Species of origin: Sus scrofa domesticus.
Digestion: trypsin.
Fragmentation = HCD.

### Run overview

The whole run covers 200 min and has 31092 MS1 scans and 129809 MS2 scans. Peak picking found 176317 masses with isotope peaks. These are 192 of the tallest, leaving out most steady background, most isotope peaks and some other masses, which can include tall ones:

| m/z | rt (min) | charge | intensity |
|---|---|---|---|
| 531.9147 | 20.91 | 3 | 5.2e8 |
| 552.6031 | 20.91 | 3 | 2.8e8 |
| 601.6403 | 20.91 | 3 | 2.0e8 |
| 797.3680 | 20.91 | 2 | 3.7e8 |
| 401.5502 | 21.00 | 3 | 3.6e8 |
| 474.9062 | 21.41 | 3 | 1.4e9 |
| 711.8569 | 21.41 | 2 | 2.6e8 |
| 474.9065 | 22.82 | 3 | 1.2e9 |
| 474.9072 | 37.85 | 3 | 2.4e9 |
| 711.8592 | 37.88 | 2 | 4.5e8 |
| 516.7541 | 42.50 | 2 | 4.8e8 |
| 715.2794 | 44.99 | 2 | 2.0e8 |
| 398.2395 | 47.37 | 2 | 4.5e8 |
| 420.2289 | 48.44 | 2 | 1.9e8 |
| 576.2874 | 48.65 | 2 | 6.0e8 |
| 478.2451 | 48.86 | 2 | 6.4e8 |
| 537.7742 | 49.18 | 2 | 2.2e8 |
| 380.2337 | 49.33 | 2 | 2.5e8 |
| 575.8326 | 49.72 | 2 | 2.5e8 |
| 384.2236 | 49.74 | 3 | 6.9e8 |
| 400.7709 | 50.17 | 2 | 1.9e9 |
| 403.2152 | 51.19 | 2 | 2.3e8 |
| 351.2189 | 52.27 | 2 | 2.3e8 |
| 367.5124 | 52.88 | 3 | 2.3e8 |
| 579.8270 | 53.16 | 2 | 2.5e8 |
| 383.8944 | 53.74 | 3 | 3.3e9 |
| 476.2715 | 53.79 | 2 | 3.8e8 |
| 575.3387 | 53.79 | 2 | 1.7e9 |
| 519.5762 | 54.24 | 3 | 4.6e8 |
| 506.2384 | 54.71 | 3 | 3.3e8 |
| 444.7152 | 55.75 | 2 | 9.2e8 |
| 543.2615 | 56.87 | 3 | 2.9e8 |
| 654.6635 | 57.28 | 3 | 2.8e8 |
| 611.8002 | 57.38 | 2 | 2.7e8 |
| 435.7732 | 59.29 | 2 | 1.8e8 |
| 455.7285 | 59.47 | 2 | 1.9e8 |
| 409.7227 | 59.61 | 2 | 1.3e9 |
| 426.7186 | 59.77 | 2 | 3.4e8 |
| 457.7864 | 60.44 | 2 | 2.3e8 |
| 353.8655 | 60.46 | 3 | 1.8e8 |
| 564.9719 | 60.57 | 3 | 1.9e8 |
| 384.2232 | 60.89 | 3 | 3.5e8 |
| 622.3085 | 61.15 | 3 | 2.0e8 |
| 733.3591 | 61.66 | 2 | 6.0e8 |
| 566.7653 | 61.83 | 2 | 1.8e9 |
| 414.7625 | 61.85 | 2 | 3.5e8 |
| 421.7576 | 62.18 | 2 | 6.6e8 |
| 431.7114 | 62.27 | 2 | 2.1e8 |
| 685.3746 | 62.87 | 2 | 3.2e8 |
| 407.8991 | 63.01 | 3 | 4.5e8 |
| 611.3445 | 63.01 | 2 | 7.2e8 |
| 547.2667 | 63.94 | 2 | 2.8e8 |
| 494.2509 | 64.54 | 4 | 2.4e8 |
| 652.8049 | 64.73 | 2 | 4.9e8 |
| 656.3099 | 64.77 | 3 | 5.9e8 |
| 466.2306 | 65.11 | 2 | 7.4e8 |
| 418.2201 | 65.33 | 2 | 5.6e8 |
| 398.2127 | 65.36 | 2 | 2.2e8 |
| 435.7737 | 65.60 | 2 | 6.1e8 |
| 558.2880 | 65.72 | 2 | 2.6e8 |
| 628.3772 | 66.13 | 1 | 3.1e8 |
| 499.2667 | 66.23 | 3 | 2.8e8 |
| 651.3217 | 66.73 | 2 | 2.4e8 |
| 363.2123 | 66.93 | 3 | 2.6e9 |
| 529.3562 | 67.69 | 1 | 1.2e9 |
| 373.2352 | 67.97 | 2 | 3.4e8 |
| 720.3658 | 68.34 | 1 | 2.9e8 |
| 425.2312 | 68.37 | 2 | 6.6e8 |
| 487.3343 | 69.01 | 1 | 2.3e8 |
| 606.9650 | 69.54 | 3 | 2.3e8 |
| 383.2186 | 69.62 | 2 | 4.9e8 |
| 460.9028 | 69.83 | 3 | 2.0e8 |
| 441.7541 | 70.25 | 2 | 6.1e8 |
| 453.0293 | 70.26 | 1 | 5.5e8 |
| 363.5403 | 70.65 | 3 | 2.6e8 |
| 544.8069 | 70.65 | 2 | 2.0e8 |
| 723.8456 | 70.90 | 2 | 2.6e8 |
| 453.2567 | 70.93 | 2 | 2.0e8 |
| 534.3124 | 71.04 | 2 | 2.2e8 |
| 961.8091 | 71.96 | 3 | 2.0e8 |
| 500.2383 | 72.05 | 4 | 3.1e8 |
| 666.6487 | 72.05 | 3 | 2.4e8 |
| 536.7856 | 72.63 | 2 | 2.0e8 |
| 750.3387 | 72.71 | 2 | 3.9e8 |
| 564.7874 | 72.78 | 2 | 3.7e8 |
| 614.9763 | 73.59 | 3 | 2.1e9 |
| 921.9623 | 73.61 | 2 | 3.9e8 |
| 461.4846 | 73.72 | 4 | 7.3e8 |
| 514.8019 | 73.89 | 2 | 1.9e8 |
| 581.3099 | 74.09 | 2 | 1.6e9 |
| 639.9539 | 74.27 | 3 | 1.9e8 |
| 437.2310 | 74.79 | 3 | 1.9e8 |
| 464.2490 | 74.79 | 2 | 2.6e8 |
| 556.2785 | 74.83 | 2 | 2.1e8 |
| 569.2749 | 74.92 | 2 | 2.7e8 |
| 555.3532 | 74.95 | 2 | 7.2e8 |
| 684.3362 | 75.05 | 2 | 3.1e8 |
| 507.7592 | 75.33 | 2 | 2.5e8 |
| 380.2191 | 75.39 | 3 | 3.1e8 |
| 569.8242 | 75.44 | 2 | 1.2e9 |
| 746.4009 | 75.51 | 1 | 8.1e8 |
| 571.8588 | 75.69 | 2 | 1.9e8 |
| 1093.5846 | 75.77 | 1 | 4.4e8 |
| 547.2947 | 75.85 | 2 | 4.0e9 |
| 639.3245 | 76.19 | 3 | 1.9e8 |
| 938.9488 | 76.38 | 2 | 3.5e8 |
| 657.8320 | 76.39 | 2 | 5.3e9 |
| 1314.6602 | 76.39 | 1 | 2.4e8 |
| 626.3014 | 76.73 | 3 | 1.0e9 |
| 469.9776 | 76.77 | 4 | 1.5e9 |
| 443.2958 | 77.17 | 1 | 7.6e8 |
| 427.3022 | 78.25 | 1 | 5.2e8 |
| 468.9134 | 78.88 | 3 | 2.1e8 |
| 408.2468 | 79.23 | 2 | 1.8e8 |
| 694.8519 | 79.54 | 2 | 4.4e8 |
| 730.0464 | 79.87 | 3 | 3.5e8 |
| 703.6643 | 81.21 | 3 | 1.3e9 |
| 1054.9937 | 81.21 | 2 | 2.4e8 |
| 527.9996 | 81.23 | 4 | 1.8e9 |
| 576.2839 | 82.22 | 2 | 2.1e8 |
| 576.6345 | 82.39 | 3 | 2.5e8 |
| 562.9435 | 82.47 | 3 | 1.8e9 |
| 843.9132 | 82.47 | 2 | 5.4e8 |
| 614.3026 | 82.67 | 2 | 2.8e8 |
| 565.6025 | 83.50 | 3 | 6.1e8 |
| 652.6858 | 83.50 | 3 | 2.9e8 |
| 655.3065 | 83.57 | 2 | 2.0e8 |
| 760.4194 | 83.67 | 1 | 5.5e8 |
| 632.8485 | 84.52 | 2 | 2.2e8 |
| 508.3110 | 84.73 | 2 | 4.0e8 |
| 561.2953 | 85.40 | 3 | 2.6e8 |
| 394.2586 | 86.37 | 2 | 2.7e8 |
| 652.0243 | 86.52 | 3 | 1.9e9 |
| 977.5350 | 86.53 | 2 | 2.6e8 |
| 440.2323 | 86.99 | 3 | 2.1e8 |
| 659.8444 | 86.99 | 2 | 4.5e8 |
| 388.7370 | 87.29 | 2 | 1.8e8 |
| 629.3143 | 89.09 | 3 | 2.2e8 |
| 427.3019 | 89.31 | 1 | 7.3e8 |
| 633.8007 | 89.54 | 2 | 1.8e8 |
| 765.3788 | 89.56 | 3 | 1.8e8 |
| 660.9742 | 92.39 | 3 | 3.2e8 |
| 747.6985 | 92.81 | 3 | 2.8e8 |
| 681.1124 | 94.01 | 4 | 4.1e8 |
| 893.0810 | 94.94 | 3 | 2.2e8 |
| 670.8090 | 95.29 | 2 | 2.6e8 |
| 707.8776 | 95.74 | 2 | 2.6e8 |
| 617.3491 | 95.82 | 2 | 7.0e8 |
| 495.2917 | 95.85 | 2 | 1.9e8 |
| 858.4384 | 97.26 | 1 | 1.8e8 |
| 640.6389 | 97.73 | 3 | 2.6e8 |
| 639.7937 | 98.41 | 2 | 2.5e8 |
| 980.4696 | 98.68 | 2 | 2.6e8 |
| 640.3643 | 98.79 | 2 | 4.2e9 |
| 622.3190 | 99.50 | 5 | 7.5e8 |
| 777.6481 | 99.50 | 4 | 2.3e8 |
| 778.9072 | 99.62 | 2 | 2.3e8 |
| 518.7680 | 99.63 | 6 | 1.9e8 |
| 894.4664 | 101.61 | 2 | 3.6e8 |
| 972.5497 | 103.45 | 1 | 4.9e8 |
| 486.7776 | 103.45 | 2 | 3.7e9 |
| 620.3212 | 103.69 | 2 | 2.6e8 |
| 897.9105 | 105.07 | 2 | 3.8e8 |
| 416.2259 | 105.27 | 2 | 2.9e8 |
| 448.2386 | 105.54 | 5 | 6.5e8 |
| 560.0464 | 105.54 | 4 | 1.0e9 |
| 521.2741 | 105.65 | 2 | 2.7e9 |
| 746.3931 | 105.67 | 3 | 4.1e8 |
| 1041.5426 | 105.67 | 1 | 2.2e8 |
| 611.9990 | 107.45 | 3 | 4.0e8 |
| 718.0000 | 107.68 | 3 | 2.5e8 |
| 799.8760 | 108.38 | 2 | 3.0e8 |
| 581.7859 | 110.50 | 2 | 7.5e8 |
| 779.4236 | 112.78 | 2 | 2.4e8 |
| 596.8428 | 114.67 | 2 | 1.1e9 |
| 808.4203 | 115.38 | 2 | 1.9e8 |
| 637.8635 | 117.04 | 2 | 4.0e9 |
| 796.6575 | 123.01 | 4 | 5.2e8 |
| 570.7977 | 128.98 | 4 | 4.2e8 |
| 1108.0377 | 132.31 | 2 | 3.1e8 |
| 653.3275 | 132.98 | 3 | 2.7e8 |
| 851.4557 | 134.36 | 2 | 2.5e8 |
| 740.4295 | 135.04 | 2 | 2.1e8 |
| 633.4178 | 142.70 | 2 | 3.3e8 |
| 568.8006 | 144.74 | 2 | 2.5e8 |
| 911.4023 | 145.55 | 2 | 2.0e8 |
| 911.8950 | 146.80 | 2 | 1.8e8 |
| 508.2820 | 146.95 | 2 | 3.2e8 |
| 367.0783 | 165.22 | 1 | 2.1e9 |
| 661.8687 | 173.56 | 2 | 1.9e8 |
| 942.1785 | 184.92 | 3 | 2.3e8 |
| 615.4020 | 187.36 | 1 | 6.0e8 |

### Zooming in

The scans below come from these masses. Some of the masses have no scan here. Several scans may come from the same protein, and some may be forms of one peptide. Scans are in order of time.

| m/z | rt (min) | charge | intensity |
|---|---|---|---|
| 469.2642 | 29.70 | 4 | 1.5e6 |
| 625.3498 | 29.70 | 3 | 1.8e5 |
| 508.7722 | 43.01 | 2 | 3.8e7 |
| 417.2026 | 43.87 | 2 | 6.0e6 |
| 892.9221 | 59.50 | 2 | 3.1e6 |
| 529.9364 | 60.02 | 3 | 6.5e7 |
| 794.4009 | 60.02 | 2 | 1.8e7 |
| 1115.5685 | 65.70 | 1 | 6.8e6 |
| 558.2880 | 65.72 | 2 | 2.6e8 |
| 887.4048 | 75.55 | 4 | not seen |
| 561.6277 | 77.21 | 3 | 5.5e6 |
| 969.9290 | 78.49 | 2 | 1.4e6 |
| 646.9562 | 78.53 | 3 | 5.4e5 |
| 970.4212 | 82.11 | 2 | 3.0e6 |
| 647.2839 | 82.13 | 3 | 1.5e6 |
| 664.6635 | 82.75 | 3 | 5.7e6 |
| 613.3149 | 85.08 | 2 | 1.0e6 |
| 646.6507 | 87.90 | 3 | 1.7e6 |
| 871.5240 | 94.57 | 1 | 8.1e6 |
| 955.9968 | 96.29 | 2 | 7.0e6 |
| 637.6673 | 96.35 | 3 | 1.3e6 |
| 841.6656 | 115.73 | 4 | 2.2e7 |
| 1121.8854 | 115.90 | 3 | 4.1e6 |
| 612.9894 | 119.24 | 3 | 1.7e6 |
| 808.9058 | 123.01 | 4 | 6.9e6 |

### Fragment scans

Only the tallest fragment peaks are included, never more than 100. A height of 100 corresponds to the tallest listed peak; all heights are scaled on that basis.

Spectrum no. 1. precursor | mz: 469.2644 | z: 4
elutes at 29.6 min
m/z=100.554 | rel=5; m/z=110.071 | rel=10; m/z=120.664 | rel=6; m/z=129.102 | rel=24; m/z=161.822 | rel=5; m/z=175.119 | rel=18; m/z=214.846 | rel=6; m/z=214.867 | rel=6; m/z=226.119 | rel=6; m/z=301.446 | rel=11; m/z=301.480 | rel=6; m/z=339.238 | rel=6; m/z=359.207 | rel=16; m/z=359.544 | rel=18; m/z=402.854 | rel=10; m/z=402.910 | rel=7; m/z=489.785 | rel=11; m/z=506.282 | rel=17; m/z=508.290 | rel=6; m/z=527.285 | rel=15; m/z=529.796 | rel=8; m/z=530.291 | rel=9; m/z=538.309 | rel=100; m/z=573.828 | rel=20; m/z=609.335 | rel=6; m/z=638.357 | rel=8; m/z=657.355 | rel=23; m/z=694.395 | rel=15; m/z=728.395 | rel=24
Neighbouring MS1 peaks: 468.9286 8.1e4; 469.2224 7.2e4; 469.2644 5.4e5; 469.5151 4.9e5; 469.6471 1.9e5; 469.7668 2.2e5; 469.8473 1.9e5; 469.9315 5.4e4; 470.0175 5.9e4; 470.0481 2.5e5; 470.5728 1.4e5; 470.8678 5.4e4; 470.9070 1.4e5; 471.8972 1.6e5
Peptide call: KPLSSSGAAPQRPIATHR
Chance of being right: 90%
Source protein: Microtubule-associated protein RP/EB family member 1 (MAPRE1, A0A8D0SN16)
Annotated peaks:
538.309 → y9++
728.395 → b8
657.355 → b7
573.828 → y10++
175.119 → y1
359.544 → y9+++ isotope
359.207 → y9+++
694.395 → y6
489.785 → y8++
110.071 → imm H
529.796 → y9-NH3++
339.238 → b3
226.119 → int PQ

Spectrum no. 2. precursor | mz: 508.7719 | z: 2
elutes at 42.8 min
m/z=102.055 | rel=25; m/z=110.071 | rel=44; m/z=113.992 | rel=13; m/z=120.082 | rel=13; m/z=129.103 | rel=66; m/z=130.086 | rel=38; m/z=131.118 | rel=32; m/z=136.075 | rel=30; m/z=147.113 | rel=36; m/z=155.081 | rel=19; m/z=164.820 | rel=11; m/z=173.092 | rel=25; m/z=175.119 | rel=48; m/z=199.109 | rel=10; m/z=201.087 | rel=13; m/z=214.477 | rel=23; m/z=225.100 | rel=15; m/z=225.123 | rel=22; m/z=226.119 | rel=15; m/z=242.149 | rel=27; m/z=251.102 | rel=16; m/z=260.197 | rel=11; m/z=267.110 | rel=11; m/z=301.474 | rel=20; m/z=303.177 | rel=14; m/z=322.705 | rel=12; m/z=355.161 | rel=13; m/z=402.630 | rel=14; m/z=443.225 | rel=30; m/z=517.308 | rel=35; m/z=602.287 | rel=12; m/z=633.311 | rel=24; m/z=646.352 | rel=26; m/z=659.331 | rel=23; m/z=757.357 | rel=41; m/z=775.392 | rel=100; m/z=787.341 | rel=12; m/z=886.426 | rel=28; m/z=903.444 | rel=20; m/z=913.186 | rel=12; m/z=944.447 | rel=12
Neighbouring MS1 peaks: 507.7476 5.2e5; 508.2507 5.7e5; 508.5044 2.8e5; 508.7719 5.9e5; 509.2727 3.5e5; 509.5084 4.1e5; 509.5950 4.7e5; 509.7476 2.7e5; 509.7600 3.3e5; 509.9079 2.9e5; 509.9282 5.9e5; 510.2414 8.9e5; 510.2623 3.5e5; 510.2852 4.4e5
Peptide call: LQEETLQR
Chance of being right: 99%
Source protein: Vimentin (VIM, P02543)
Annotated peaks:
775.392 → y6
175.119 → y1
517.308 → y4
443.225 → y7-H2O++
886.426 → y7-NH3
242.149 → b2
646.352 → y5
102.055 → imm E
225.123 → b2-NH3
903.444 → y7
303.177 → y2

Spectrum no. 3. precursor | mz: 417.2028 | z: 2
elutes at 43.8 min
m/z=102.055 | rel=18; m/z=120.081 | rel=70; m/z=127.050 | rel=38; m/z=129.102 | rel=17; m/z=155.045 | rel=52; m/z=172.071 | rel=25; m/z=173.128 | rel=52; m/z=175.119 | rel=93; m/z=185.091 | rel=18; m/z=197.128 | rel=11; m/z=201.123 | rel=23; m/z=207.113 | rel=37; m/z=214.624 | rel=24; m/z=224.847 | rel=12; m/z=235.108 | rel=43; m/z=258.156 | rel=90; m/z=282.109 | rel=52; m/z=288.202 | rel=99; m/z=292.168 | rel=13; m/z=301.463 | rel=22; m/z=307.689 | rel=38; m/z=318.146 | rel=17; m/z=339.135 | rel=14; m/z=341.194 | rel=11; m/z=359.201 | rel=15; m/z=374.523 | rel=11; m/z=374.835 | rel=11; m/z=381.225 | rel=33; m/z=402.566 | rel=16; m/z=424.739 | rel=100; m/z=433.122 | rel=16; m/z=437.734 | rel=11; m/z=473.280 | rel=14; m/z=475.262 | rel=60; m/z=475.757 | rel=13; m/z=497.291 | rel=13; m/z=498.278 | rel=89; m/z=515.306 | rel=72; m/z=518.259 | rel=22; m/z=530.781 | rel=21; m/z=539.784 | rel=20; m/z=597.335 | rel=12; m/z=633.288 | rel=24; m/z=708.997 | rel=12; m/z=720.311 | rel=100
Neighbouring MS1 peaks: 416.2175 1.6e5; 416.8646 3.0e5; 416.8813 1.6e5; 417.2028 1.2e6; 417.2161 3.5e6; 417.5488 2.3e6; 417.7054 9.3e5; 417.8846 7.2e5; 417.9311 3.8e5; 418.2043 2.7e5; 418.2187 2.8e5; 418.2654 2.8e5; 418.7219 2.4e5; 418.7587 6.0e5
Peptide call: ISDDDLR
Chance of being right: 95%
Source protein: Angiotensinogen (A0A8D1T6P0)
Annotated peaks:
720.311 → y6
288.202 → y2
175.119 → y1
173.128 → a2
633.288 → y5
201.123 → b2
518.259 → y4
433.122 → int SDDD

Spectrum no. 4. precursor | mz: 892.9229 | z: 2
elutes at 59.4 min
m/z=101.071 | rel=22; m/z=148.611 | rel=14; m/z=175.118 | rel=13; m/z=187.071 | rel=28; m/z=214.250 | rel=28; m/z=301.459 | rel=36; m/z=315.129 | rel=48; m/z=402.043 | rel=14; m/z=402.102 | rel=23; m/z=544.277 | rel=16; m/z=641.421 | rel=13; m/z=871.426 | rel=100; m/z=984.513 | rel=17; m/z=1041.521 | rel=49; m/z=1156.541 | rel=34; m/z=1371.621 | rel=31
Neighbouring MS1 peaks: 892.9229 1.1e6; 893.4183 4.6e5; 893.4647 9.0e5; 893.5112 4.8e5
Peptide call: GEQVSQN(deam)GLPTEQGSPR
Chance of being right: 90%
Source protein: Spectrin beta chain (A0A480YNX2)
Annotated peaks:
871.426 → y8
1041.521 → y10
315.129 → b3
1156.541 → y11
1371.621 → y13
187.071 → b2
101.071 → imm Q
984.513 → y9
544.277 → y5
175.118 → y1

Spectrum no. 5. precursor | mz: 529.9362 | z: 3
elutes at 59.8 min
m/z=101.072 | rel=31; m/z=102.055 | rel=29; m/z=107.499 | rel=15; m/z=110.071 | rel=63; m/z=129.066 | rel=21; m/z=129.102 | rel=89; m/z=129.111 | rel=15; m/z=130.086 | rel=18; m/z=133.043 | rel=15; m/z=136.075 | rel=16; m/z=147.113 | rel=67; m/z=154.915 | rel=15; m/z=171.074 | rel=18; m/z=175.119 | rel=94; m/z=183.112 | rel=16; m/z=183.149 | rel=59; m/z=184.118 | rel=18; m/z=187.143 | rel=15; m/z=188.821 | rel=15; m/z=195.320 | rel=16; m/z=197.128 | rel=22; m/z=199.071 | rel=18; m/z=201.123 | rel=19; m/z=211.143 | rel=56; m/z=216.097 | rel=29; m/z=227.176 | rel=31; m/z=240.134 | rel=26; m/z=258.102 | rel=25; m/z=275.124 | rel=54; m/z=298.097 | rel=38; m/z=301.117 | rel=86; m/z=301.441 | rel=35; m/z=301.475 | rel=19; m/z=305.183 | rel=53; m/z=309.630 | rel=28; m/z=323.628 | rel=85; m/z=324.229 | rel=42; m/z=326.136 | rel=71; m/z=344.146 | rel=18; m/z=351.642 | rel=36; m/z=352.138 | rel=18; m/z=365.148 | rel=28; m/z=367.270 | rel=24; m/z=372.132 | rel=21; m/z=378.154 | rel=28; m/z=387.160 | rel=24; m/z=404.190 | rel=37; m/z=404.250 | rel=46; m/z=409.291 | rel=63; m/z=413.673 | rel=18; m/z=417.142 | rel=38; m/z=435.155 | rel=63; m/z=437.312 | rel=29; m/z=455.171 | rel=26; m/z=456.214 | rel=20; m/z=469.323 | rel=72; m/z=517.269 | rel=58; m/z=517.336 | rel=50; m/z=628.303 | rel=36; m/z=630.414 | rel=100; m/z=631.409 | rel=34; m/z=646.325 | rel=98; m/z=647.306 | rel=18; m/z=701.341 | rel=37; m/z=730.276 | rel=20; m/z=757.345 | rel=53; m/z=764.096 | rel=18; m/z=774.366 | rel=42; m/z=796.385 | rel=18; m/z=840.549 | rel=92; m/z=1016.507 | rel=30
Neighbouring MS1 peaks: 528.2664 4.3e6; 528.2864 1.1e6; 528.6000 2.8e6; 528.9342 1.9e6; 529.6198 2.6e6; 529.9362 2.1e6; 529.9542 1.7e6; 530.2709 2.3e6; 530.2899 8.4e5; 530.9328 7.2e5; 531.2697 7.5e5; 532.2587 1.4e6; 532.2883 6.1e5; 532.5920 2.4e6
Peptide call: TNEKVELQELNDR
Chance of being right: 99%
Source protein: Vimentin (VIM, P02543) (or a close relative)
Annotated peaks:
646.325 → y5
175.119 → y1
517.269 → y4
757.345 → y6-NH3
774.366 → y6
404.190 → y3
701.341 → b6
628.303 → y5-H2O
101.072 → imm Q
1016.507 → y8
102.055 → imm E
216.097 → b2
387.160 → y3-NH3
456.214 → b4-NH3
199.071 → b2-NH3

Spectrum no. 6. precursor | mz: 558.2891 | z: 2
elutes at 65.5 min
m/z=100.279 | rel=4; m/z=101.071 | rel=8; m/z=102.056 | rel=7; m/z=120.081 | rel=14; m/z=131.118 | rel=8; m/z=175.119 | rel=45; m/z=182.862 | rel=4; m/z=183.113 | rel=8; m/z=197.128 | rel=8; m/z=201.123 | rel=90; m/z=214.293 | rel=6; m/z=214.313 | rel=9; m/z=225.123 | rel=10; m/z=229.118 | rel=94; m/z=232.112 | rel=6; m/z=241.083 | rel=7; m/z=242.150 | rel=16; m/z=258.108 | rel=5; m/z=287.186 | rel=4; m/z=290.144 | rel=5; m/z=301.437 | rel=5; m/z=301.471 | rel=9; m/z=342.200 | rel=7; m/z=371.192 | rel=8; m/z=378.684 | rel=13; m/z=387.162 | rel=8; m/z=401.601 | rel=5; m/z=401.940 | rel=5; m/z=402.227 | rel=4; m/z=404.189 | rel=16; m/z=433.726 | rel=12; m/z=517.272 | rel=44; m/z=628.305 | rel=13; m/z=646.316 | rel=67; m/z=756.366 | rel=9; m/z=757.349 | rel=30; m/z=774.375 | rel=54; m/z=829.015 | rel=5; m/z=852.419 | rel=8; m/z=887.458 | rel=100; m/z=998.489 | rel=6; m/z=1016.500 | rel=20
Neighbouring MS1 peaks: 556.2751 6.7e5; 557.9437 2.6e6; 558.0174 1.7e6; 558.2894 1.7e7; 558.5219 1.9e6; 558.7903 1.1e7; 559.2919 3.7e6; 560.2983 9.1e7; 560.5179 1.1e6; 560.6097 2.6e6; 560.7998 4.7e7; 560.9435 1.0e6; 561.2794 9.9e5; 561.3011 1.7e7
Against scan 5, this peptide measures about 472.22 Da lighter. Recurring here: scan 5's y1, y3, y4, y5, y6 and y8. Shifted by that mass: that scan's b6 to 229.118 (b2 here).
Peptide call: VELQELNDR
Chance of being right: 99%
Source protein: Vimentin (VIM, P02543) (or a close relative)
Annotated peaks:
887.458 → y7
229.118 → b2
201.123 → a2
646.316 → y5
774.375 → y6
175.119 → y1
517.272 → y4
757.349 → y6-NH3
1016.500 → y8
404.189 → y3
242.150 → int LQ
378.684 → y6-H2O++
628.305 → y5-H2O
756.366 → y6-H2O
101.071 → imm Q
371.192 → int ELQ
387.162 → y3-NH3
102.056 → imm E
342.200 → b3
998.489 → y8-H2O
258.108 → int QE
290.144 → y2

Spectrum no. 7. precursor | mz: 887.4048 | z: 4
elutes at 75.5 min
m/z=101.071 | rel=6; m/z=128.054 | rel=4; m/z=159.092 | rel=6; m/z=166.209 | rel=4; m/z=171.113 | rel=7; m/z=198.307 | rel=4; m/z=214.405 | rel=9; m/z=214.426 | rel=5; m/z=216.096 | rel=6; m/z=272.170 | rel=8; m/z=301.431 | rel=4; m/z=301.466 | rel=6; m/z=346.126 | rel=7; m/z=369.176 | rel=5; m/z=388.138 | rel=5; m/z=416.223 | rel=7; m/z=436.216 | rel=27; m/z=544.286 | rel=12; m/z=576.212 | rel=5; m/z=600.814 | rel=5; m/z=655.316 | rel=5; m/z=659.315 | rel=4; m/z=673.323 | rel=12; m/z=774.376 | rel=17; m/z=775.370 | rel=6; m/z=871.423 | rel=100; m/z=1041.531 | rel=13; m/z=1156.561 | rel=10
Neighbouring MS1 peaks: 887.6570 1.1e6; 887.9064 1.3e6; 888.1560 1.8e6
Against scan 4, the neutral mass is about 1761.76 Da heavier. Recurring here: that scan's y5, y8 and y10.
Peptide call: VSEETESQQQWDTSKGEQVSQNGLPTEQGSPR
Chance of being right: 60%
Source protein: Spectrin beta chain (A0A480YNX2), if the peptide is right
Annotated peaks:
871.423 → y8
436.216 → y8++
774.376 → y7
1041.531 → y10
544.286 → y5
673.323 → y6
272.170 → y2
346.126 → int SEE
416.223 → y4
171.113 → int GL
101.071 → imm Q
159.092 → imm W
216.096 → int SQ
655.316 → y6-H2O

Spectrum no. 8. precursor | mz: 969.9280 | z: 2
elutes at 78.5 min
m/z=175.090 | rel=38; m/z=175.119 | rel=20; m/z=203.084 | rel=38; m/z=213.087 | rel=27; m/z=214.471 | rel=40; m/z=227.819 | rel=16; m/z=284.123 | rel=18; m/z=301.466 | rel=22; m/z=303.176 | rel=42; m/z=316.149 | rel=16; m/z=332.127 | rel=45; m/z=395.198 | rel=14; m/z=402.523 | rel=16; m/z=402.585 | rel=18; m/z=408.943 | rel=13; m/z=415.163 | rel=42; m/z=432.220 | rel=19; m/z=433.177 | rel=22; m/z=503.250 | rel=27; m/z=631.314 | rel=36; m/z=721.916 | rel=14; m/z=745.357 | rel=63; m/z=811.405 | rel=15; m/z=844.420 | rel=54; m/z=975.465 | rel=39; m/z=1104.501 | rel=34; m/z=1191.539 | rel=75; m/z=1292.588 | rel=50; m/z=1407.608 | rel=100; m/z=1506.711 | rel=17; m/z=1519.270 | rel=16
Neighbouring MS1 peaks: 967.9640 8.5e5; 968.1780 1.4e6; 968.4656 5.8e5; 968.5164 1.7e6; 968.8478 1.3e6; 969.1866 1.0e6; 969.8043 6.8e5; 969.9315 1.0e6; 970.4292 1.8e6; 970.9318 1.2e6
Peptide call: MAETVDTSEMVNGAAEQR
Chance of being right: 99%
Source protein: Spectrin beta chain (A0A480YNX2)
Annotated peaks:
1407.608 → y13
1191.539 → y11
745.357 → y7
844.420 → y8
1292.588 → y12
332.127 → b3
415.163 → b4-H2O
303.176 → y2
975.465 → y9
175.090 → a2
203.084 → b2
631.314 → y6
1104.501 → y10
503.250 → y4
433.177 → b4
175.119 → y1
432.220 → y3
316.149 → int TVD

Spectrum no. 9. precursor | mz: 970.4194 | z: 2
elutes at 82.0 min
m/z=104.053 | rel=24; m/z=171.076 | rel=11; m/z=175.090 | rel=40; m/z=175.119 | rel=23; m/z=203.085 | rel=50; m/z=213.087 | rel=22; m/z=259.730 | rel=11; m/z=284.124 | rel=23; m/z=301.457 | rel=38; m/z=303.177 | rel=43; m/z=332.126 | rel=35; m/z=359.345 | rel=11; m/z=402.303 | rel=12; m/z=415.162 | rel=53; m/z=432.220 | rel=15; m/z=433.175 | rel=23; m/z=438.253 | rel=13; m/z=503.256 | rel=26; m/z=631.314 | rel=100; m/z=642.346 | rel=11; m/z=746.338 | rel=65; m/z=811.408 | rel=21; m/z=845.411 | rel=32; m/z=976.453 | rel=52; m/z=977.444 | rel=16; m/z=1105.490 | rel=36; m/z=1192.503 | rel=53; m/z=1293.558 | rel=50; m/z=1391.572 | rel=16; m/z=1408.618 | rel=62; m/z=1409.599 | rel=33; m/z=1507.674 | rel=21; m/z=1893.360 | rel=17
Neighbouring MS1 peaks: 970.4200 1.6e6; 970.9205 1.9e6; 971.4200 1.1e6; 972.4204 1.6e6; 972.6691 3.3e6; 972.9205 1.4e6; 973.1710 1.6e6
Relative to scan 8, the neutral mass is about 0.98 Da heavier. The peaks in common include that scan's b2, b3, b4, y1, y2, y3, y4 and y6. Shifted by that mass: scan 8's y7 to 746.338, y8 to 845.411, y9 to 976.453, y10 to 1105.490, y12 to 1293.558.
Peptide call: MAETVDTSEMVN(deam)GAAEQR
Chance of being right: 99%
Source protein: Spectrin beta chain (A0A480YNX2)
Annotated peaks:
631.314 → y6
746.338 → y7
415.162 → b4-H2O
976.453 → y9
1293.558 → y12
203.085 → b2
303.177 → y2
175.090 → a2
1105.490 → y10
332.126 → b3
845.411 → y8
503.256 → y4
104.053 → imm M
175.119 → y1
433.175 → b4
1507.674 → y14
1391.572 → y13-NH3
432.220 → y3

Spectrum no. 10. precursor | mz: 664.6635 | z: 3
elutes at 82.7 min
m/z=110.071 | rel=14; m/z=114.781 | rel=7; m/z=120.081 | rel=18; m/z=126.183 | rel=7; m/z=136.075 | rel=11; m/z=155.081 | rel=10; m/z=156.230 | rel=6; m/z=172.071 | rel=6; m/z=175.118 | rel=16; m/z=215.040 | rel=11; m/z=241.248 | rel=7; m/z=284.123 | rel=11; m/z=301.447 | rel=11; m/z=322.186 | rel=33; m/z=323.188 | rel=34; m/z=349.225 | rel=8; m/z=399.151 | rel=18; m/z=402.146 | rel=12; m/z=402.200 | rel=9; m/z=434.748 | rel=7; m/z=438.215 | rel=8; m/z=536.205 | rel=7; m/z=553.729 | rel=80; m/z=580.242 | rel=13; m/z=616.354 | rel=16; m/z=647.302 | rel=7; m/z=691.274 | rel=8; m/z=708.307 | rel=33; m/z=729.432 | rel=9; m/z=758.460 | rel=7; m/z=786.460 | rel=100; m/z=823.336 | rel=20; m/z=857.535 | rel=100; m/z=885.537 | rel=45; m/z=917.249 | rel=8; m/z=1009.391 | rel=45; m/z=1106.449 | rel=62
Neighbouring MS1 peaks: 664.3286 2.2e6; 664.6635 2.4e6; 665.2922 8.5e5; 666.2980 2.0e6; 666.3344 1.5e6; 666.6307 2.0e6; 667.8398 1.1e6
Peptide call: RLQAFLGVPGEDQGC(cam)TSR via the M+1 peak
Chance of being right: 99%
Source protein: Angiotensinogen (A0A8D1T6P0)
Annotated peaks:
786.460 → b7
553.729 → y10++
1106.449 → y10
1009.391 → y9
708.307 → y6
823.336 → y7
120.081 → imm F
399.151 → int PGED
616.354 → b5
175.118 → y1
580.242 → y5
284.123 → int PGE
155.081 → int PG
729.432 → b6
691.274 → y6-NH3
758.460 → a7

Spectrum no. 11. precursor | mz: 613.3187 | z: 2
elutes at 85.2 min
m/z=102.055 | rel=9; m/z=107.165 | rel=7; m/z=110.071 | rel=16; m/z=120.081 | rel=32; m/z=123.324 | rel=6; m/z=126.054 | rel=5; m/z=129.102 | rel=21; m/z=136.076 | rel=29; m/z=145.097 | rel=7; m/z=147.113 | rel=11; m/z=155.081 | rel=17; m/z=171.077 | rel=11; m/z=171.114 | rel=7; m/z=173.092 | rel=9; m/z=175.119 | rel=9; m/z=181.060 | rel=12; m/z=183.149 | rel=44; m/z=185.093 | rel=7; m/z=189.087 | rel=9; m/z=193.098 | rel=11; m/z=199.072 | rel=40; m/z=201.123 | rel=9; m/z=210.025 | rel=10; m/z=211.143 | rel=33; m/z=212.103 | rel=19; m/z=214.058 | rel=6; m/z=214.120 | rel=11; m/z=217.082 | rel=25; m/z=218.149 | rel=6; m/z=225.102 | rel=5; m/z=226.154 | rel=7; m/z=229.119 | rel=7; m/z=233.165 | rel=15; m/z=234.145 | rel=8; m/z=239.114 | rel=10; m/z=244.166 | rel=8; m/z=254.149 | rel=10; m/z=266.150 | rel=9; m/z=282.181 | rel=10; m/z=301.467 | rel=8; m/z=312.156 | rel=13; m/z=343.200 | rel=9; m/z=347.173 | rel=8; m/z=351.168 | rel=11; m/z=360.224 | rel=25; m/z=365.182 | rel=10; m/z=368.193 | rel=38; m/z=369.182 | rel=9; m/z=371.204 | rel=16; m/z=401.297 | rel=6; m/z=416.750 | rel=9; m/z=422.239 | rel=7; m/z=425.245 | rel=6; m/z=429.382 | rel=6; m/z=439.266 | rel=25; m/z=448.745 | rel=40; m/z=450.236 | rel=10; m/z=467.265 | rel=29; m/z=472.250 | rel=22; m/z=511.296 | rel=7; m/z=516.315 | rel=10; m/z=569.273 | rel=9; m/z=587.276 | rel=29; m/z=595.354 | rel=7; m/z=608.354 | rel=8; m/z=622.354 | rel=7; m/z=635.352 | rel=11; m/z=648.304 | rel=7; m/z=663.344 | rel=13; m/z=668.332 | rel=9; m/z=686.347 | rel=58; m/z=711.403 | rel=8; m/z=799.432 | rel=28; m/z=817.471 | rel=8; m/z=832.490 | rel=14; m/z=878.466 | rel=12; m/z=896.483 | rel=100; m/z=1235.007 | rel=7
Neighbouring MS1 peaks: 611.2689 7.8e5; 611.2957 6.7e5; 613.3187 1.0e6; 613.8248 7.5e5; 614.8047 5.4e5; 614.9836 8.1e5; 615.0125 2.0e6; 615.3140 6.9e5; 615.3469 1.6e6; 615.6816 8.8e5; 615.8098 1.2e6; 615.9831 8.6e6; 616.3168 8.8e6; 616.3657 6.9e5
Peptide call: ESLPLVDTHSK
Chance of being right: 90%
Source protein: Vimentin (VIM, P02543)
Annotated peaks:
896.483 → y8
686.347 → y6
199.072 → b2-H2O
448.745 → y8++
587.276 → y5
799.432 → y7
217.082 → b2
472.250 → y4
129.102 → y1-H2O
110.071 → imm H
371.204 → y3
663.344 → int PLVDTH
312.156 → b3-H2O
878.466 → y8-H2O
147.113 → y1
189.087 → a2
102.055 → a1
668.332 → y6-H2O
569.273 → y5-H2O
234.145 → y2

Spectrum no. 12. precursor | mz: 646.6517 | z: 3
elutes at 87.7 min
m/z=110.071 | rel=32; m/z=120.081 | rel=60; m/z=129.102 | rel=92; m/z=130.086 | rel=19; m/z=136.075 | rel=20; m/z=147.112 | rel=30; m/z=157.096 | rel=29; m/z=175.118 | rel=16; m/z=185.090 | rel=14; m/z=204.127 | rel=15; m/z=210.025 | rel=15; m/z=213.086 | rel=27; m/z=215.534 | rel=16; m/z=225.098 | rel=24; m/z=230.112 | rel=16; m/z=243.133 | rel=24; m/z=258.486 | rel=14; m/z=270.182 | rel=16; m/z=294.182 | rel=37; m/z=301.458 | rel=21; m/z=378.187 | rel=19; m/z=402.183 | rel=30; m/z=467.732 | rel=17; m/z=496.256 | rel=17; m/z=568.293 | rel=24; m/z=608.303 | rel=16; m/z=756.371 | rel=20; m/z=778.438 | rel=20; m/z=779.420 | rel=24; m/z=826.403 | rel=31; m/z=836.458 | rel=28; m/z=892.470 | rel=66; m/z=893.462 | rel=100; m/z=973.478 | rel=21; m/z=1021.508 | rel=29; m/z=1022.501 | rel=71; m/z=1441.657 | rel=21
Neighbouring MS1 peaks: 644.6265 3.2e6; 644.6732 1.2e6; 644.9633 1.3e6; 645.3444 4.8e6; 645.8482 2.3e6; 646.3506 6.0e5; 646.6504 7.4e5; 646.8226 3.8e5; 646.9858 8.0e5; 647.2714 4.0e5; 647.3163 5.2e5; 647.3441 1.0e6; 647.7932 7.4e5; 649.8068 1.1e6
Peptide call: VPDGKPENQFAFNAEFK
Chance of being right: 90%
Source protein: inorganic diphosphatase (PPA1, A0A8D1HDG6)
Annotated peaks:
129.102 → y1-H2O
120.081 → imm F
294.182 → y2
826.403 → y7
147.112 → y1
1441.657 → y12
973.478 → y8
130.086 → y1-NH3
378.187 → y6++
608.303 → y5

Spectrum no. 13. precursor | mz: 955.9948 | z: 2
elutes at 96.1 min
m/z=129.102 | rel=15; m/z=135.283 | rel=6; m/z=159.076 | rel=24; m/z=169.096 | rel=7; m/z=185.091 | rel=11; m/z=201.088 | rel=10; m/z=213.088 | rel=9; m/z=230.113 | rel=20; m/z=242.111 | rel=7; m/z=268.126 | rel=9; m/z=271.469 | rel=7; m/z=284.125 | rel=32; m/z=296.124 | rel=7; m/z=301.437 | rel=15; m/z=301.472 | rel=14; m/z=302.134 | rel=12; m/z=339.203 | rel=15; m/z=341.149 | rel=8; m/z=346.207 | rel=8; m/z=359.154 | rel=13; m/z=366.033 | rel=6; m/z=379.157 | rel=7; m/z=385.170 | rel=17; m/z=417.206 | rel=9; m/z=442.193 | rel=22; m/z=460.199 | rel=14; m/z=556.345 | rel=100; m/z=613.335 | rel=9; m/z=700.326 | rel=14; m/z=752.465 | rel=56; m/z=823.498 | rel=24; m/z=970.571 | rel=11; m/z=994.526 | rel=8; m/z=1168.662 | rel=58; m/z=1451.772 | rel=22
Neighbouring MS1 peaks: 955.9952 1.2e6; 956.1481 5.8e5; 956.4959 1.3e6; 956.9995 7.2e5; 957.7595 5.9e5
Peptide call: TGAETPADPTFAPVPIQAK
Chance of being right: 99%
Source protein: Angiotensinogen (A0A8D1T6P0)
Annotated peaks:
556.345 → y5
1168.662 → y11
752.465 → y7
284.125 → int PAD
823.498 → y8
159.076 → b2
442.193 → b5-H2O
1451.772 → y14
230.113 → b3
385.170 → int TPAD
339.203 → int PIQ
129.102 → y1-H2O
460.199 → b5
359.154 → b4
302.134 → int AET
185.091 → int DP-CO
970.571 → y9
201.088 → int AE
213.088 → int DP
613.335 → int PTFAPV
346.207 → y3
341.149 → b4-H2O
169.096 → int PA

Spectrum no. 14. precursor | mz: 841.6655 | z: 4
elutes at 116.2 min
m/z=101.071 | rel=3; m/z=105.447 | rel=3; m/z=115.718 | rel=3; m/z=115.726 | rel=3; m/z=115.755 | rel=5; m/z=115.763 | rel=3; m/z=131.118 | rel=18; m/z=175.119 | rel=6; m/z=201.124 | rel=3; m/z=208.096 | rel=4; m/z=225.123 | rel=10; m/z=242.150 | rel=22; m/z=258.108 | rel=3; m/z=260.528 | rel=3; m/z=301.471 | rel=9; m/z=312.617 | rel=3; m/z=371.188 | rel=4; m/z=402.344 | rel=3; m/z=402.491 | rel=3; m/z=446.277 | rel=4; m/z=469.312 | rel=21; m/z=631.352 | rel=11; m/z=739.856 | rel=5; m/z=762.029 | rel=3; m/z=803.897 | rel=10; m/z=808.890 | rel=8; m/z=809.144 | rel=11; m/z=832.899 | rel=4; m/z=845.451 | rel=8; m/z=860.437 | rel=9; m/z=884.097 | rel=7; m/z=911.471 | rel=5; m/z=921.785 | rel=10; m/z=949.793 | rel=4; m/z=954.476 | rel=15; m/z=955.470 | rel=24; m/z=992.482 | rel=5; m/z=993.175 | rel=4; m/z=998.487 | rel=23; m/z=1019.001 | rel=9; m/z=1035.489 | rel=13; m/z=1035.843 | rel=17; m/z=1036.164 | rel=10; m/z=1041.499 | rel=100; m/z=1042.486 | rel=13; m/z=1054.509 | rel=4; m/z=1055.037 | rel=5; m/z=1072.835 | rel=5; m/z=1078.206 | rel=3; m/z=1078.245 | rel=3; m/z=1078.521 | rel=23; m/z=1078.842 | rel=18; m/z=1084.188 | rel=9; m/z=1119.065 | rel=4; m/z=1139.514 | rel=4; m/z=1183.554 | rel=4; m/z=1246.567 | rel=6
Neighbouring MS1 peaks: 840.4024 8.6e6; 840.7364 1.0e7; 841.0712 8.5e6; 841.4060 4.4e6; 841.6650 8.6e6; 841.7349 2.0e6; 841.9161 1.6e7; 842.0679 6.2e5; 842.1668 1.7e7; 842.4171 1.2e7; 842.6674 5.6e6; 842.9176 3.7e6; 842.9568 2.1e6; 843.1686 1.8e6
Peptide call: LQEETLQREEAESTLQSFRQDVDNASLAR
Chance of being right: 99%
Source protein: Vimentin (VIM, P02543)
Annotated peaks:
1041.499 → y27+++
955.470 → y25+++
998.487 → y26+++
242.150 → b2
954.476 → y17++
631.352 → y6
921.785 → y24+++
225.123 → b2-NH3
803.897 → y14++
1019.001 → y18++
860.437 → y15++
1084.188 → y28+++
845.451 → y8
884.097 → y23+++
175.119 → y1
1054.509 → y19++
371.188 → b3
446.277 → y4
1183.554 → y21++
949.793 → b24+++
258.108 → int QE
101.071 → imm Q
201.124 → int SL

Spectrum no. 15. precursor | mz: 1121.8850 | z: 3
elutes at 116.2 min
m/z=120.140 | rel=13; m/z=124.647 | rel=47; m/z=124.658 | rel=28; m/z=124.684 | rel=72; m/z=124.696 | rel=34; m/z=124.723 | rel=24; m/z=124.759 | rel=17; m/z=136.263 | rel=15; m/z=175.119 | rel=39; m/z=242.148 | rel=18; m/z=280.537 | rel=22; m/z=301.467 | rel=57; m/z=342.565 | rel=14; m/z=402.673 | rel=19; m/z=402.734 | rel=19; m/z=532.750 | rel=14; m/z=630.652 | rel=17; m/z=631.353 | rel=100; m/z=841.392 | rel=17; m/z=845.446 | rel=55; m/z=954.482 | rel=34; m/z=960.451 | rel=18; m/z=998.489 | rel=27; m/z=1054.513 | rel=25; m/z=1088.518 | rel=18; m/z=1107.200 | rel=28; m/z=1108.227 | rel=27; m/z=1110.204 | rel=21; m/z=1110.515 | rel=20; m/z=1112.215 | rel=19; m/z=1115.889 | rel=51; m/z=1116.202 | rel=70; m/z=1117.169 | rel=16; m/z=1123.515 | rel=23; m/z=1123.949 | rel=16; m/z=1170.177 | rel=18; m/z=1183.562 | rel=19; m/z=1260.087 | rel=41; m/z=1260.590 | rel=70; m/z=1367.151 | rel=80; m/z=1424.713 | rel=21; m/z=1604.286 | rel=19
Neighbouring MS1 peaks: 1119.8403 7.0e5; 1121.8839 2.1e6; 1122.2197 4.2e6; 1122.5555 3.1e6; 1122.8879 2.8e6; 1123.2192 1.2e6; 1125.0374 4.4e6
Same neutral mass as scan 14, at another charge and at about the same time. Recurring here: scan 14's b2, y1, y6, y8, y17++, y19++, y21++ and y26+++.
Peptide call: LQEETLQREEAESTLQSFRQDVDNASLAR
Chance of being right: 90%
Source protein: Vimentin (VIM, P02543)
Annotated peaks:
631.353 → y6
1367.151 → b23++
1116.202 → parent-NH3+++
1260.590 → b21++ isotope
845.446 → y8
1115.889 → parent-H2O+++
1260.087 → b21++
175.119 → y1
954.482 → y17++
998.489 → y26+++
1054.513 → y19++
1110.515 → y20-NH3++
1183.562 → y21++
1088.518 → y10
242.148 → b2

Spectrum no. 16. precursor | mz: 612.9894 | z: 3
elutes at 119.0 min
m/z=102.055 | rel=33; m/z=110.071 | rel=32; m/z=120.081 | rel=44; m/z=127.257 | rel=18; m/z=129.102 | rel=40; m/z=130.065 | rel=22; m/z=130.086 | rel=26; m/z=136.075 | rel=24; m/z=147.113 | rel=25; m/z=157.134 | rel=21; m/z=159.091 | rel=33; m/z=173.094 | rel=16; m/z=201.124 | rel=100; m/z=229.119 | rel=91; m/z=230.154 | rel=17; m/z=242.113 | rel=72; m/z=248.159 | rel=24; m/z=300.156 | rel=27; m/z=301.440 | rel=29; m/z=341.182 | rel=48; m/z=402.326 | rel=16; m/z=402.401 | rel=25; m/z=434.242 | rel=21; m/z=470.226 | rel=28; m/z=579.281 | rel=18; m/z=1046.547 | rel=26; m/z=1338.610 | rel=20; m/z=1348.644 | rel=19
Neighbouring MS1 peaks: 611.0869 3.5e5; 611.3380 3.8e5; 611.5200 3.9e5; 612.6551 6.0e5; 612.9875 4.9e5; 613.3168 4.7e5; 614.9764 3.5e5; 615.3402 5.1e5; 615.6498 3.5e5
Peptide call: VEALTFQHNFLTWTK via the M+2 peak
Chance of being right: 90%
Source protein: Angiotensinogen (A0A8D1T6P0)
Annotated peaks:
201.124 → a2
229.119 → b2
120.081 → imm F
129.102 → y1-H2O
102.055 → imm E
159.091 → imm W
110.071 → imm H
300.156 → b3
130.086 → y1-NH3
1046.547 → y8
147.113 → y1
248.159 → y2
434.242 → y3
230.154 → y2-H2O

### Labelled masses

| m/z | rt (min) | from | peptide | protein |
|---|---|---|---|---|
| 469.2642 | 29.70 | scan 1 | KPLSSSGAAPQRPIATHR | MAPRE1 |
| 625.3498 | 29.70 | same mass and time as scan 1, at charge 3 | KPLSSSGAAPQRPIATHR | MAPRE1 |
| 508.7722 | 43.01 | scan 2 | LQEETLQR | VIM |
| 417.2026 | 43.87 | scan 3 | ISDDDLR | Angiotensinogen (A0A8D1T6P0) |
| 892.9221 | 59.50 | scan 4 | GEQVSQN(deam)GLPTEQGSPR | Spectrin beta chain (A0A480YNX2) |
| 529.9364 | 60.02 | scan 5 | TNEKVELQELNDR | VIM (or a close relative) |
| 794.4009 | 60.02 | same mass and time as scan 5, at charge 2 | TNEKVELQELNDR | VIM (or a close relative) |
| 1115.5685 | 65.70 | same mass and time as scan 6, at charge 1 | VELQELNDR | VIM (or a close relative) |
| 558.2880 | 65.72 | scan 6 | VELQELNDR | VIM (or a close relative) |
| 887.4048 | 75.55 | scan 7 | VSEETESQQQWDTSKGEQVSQNGLPTEQGSPR (uncertain) | Spectrin beta chain (A0A480YNX2), if the peptide is right |
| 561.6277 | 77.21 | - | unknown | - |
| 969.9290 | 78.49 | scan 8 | MAETVDTSEMVNGAAEQR | Spectrin beta chain (A0A480YNX2) |
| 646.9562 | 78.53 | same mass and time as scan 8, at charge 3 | MAETVDTSEMVNGAAEQR | Spectrin beta chain (A0A480YNX2) |
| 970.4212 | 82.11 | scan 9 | MAETVDTSEMVN(deam)GAAEQR | Spectrin beta chain (A0A480YNX2) |
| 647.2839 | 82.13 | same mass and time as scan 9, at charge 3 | MAETVDTSEMVN(deam)GAAEQR | Spectrin beta chain (A0A480YNX2) |
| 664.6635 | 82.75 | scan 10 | RLQAFLGVPGEDQGC(cam)TSR via the M+1 peak | Angiotensinogen (A0A8D1T6P0) |
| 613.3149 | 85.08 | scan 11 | ESLPLVDTHSK | VIM |
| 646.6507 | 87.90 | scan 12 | VPDGKPENQFAFNAEFK | PPA1 |
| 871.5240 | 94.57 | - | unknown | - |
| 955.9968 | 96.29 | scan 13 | TGAETPADPTFAPVPIQAK | Angiotensinogen (A0A8D1T6P0) |
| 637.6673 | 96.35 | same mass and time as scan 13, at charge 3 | TGAETPADPTFAPVPIQAK | Angiotensinogen (A0A8D1T6P0) |
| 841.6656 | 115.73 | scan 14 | LQEETLQREEAESTLQSFRQDVDNASLAR | VIM |
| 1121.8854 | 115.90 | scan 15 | LQEETLQREEAESTLQSFRQDVDNASLAR | VIM |
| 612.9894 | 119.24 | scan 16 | VEALTFQHNFLTWTK via the M+2 peak | Angiotensinogen (A0A8D1T6P0) |
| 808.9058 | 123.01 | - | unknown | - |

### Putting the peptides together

- Scans 2, 5, 6, 11, 14 and 15: 5 peptides of Vimentin (VIM, P02543). These scans cover residues 101-113, 189-217 and 429-439 of its 466 residues. 2 of the peptides could also come from a close relative.
- Scans 3, 10, 13 and 16: 4 peptides of Angiotensinogen (A0A8D1T6P0). These scans cover residues 48-66, 147-164, 345-359 and 403-409 of its 531 residues.
- Scans 4, 8 and 9: 2 peptides of Spectrin beta chain (A0A480YNX2). These scans cover residues 2133-2167 of its 2373 residues. Scan 7 may belong here too.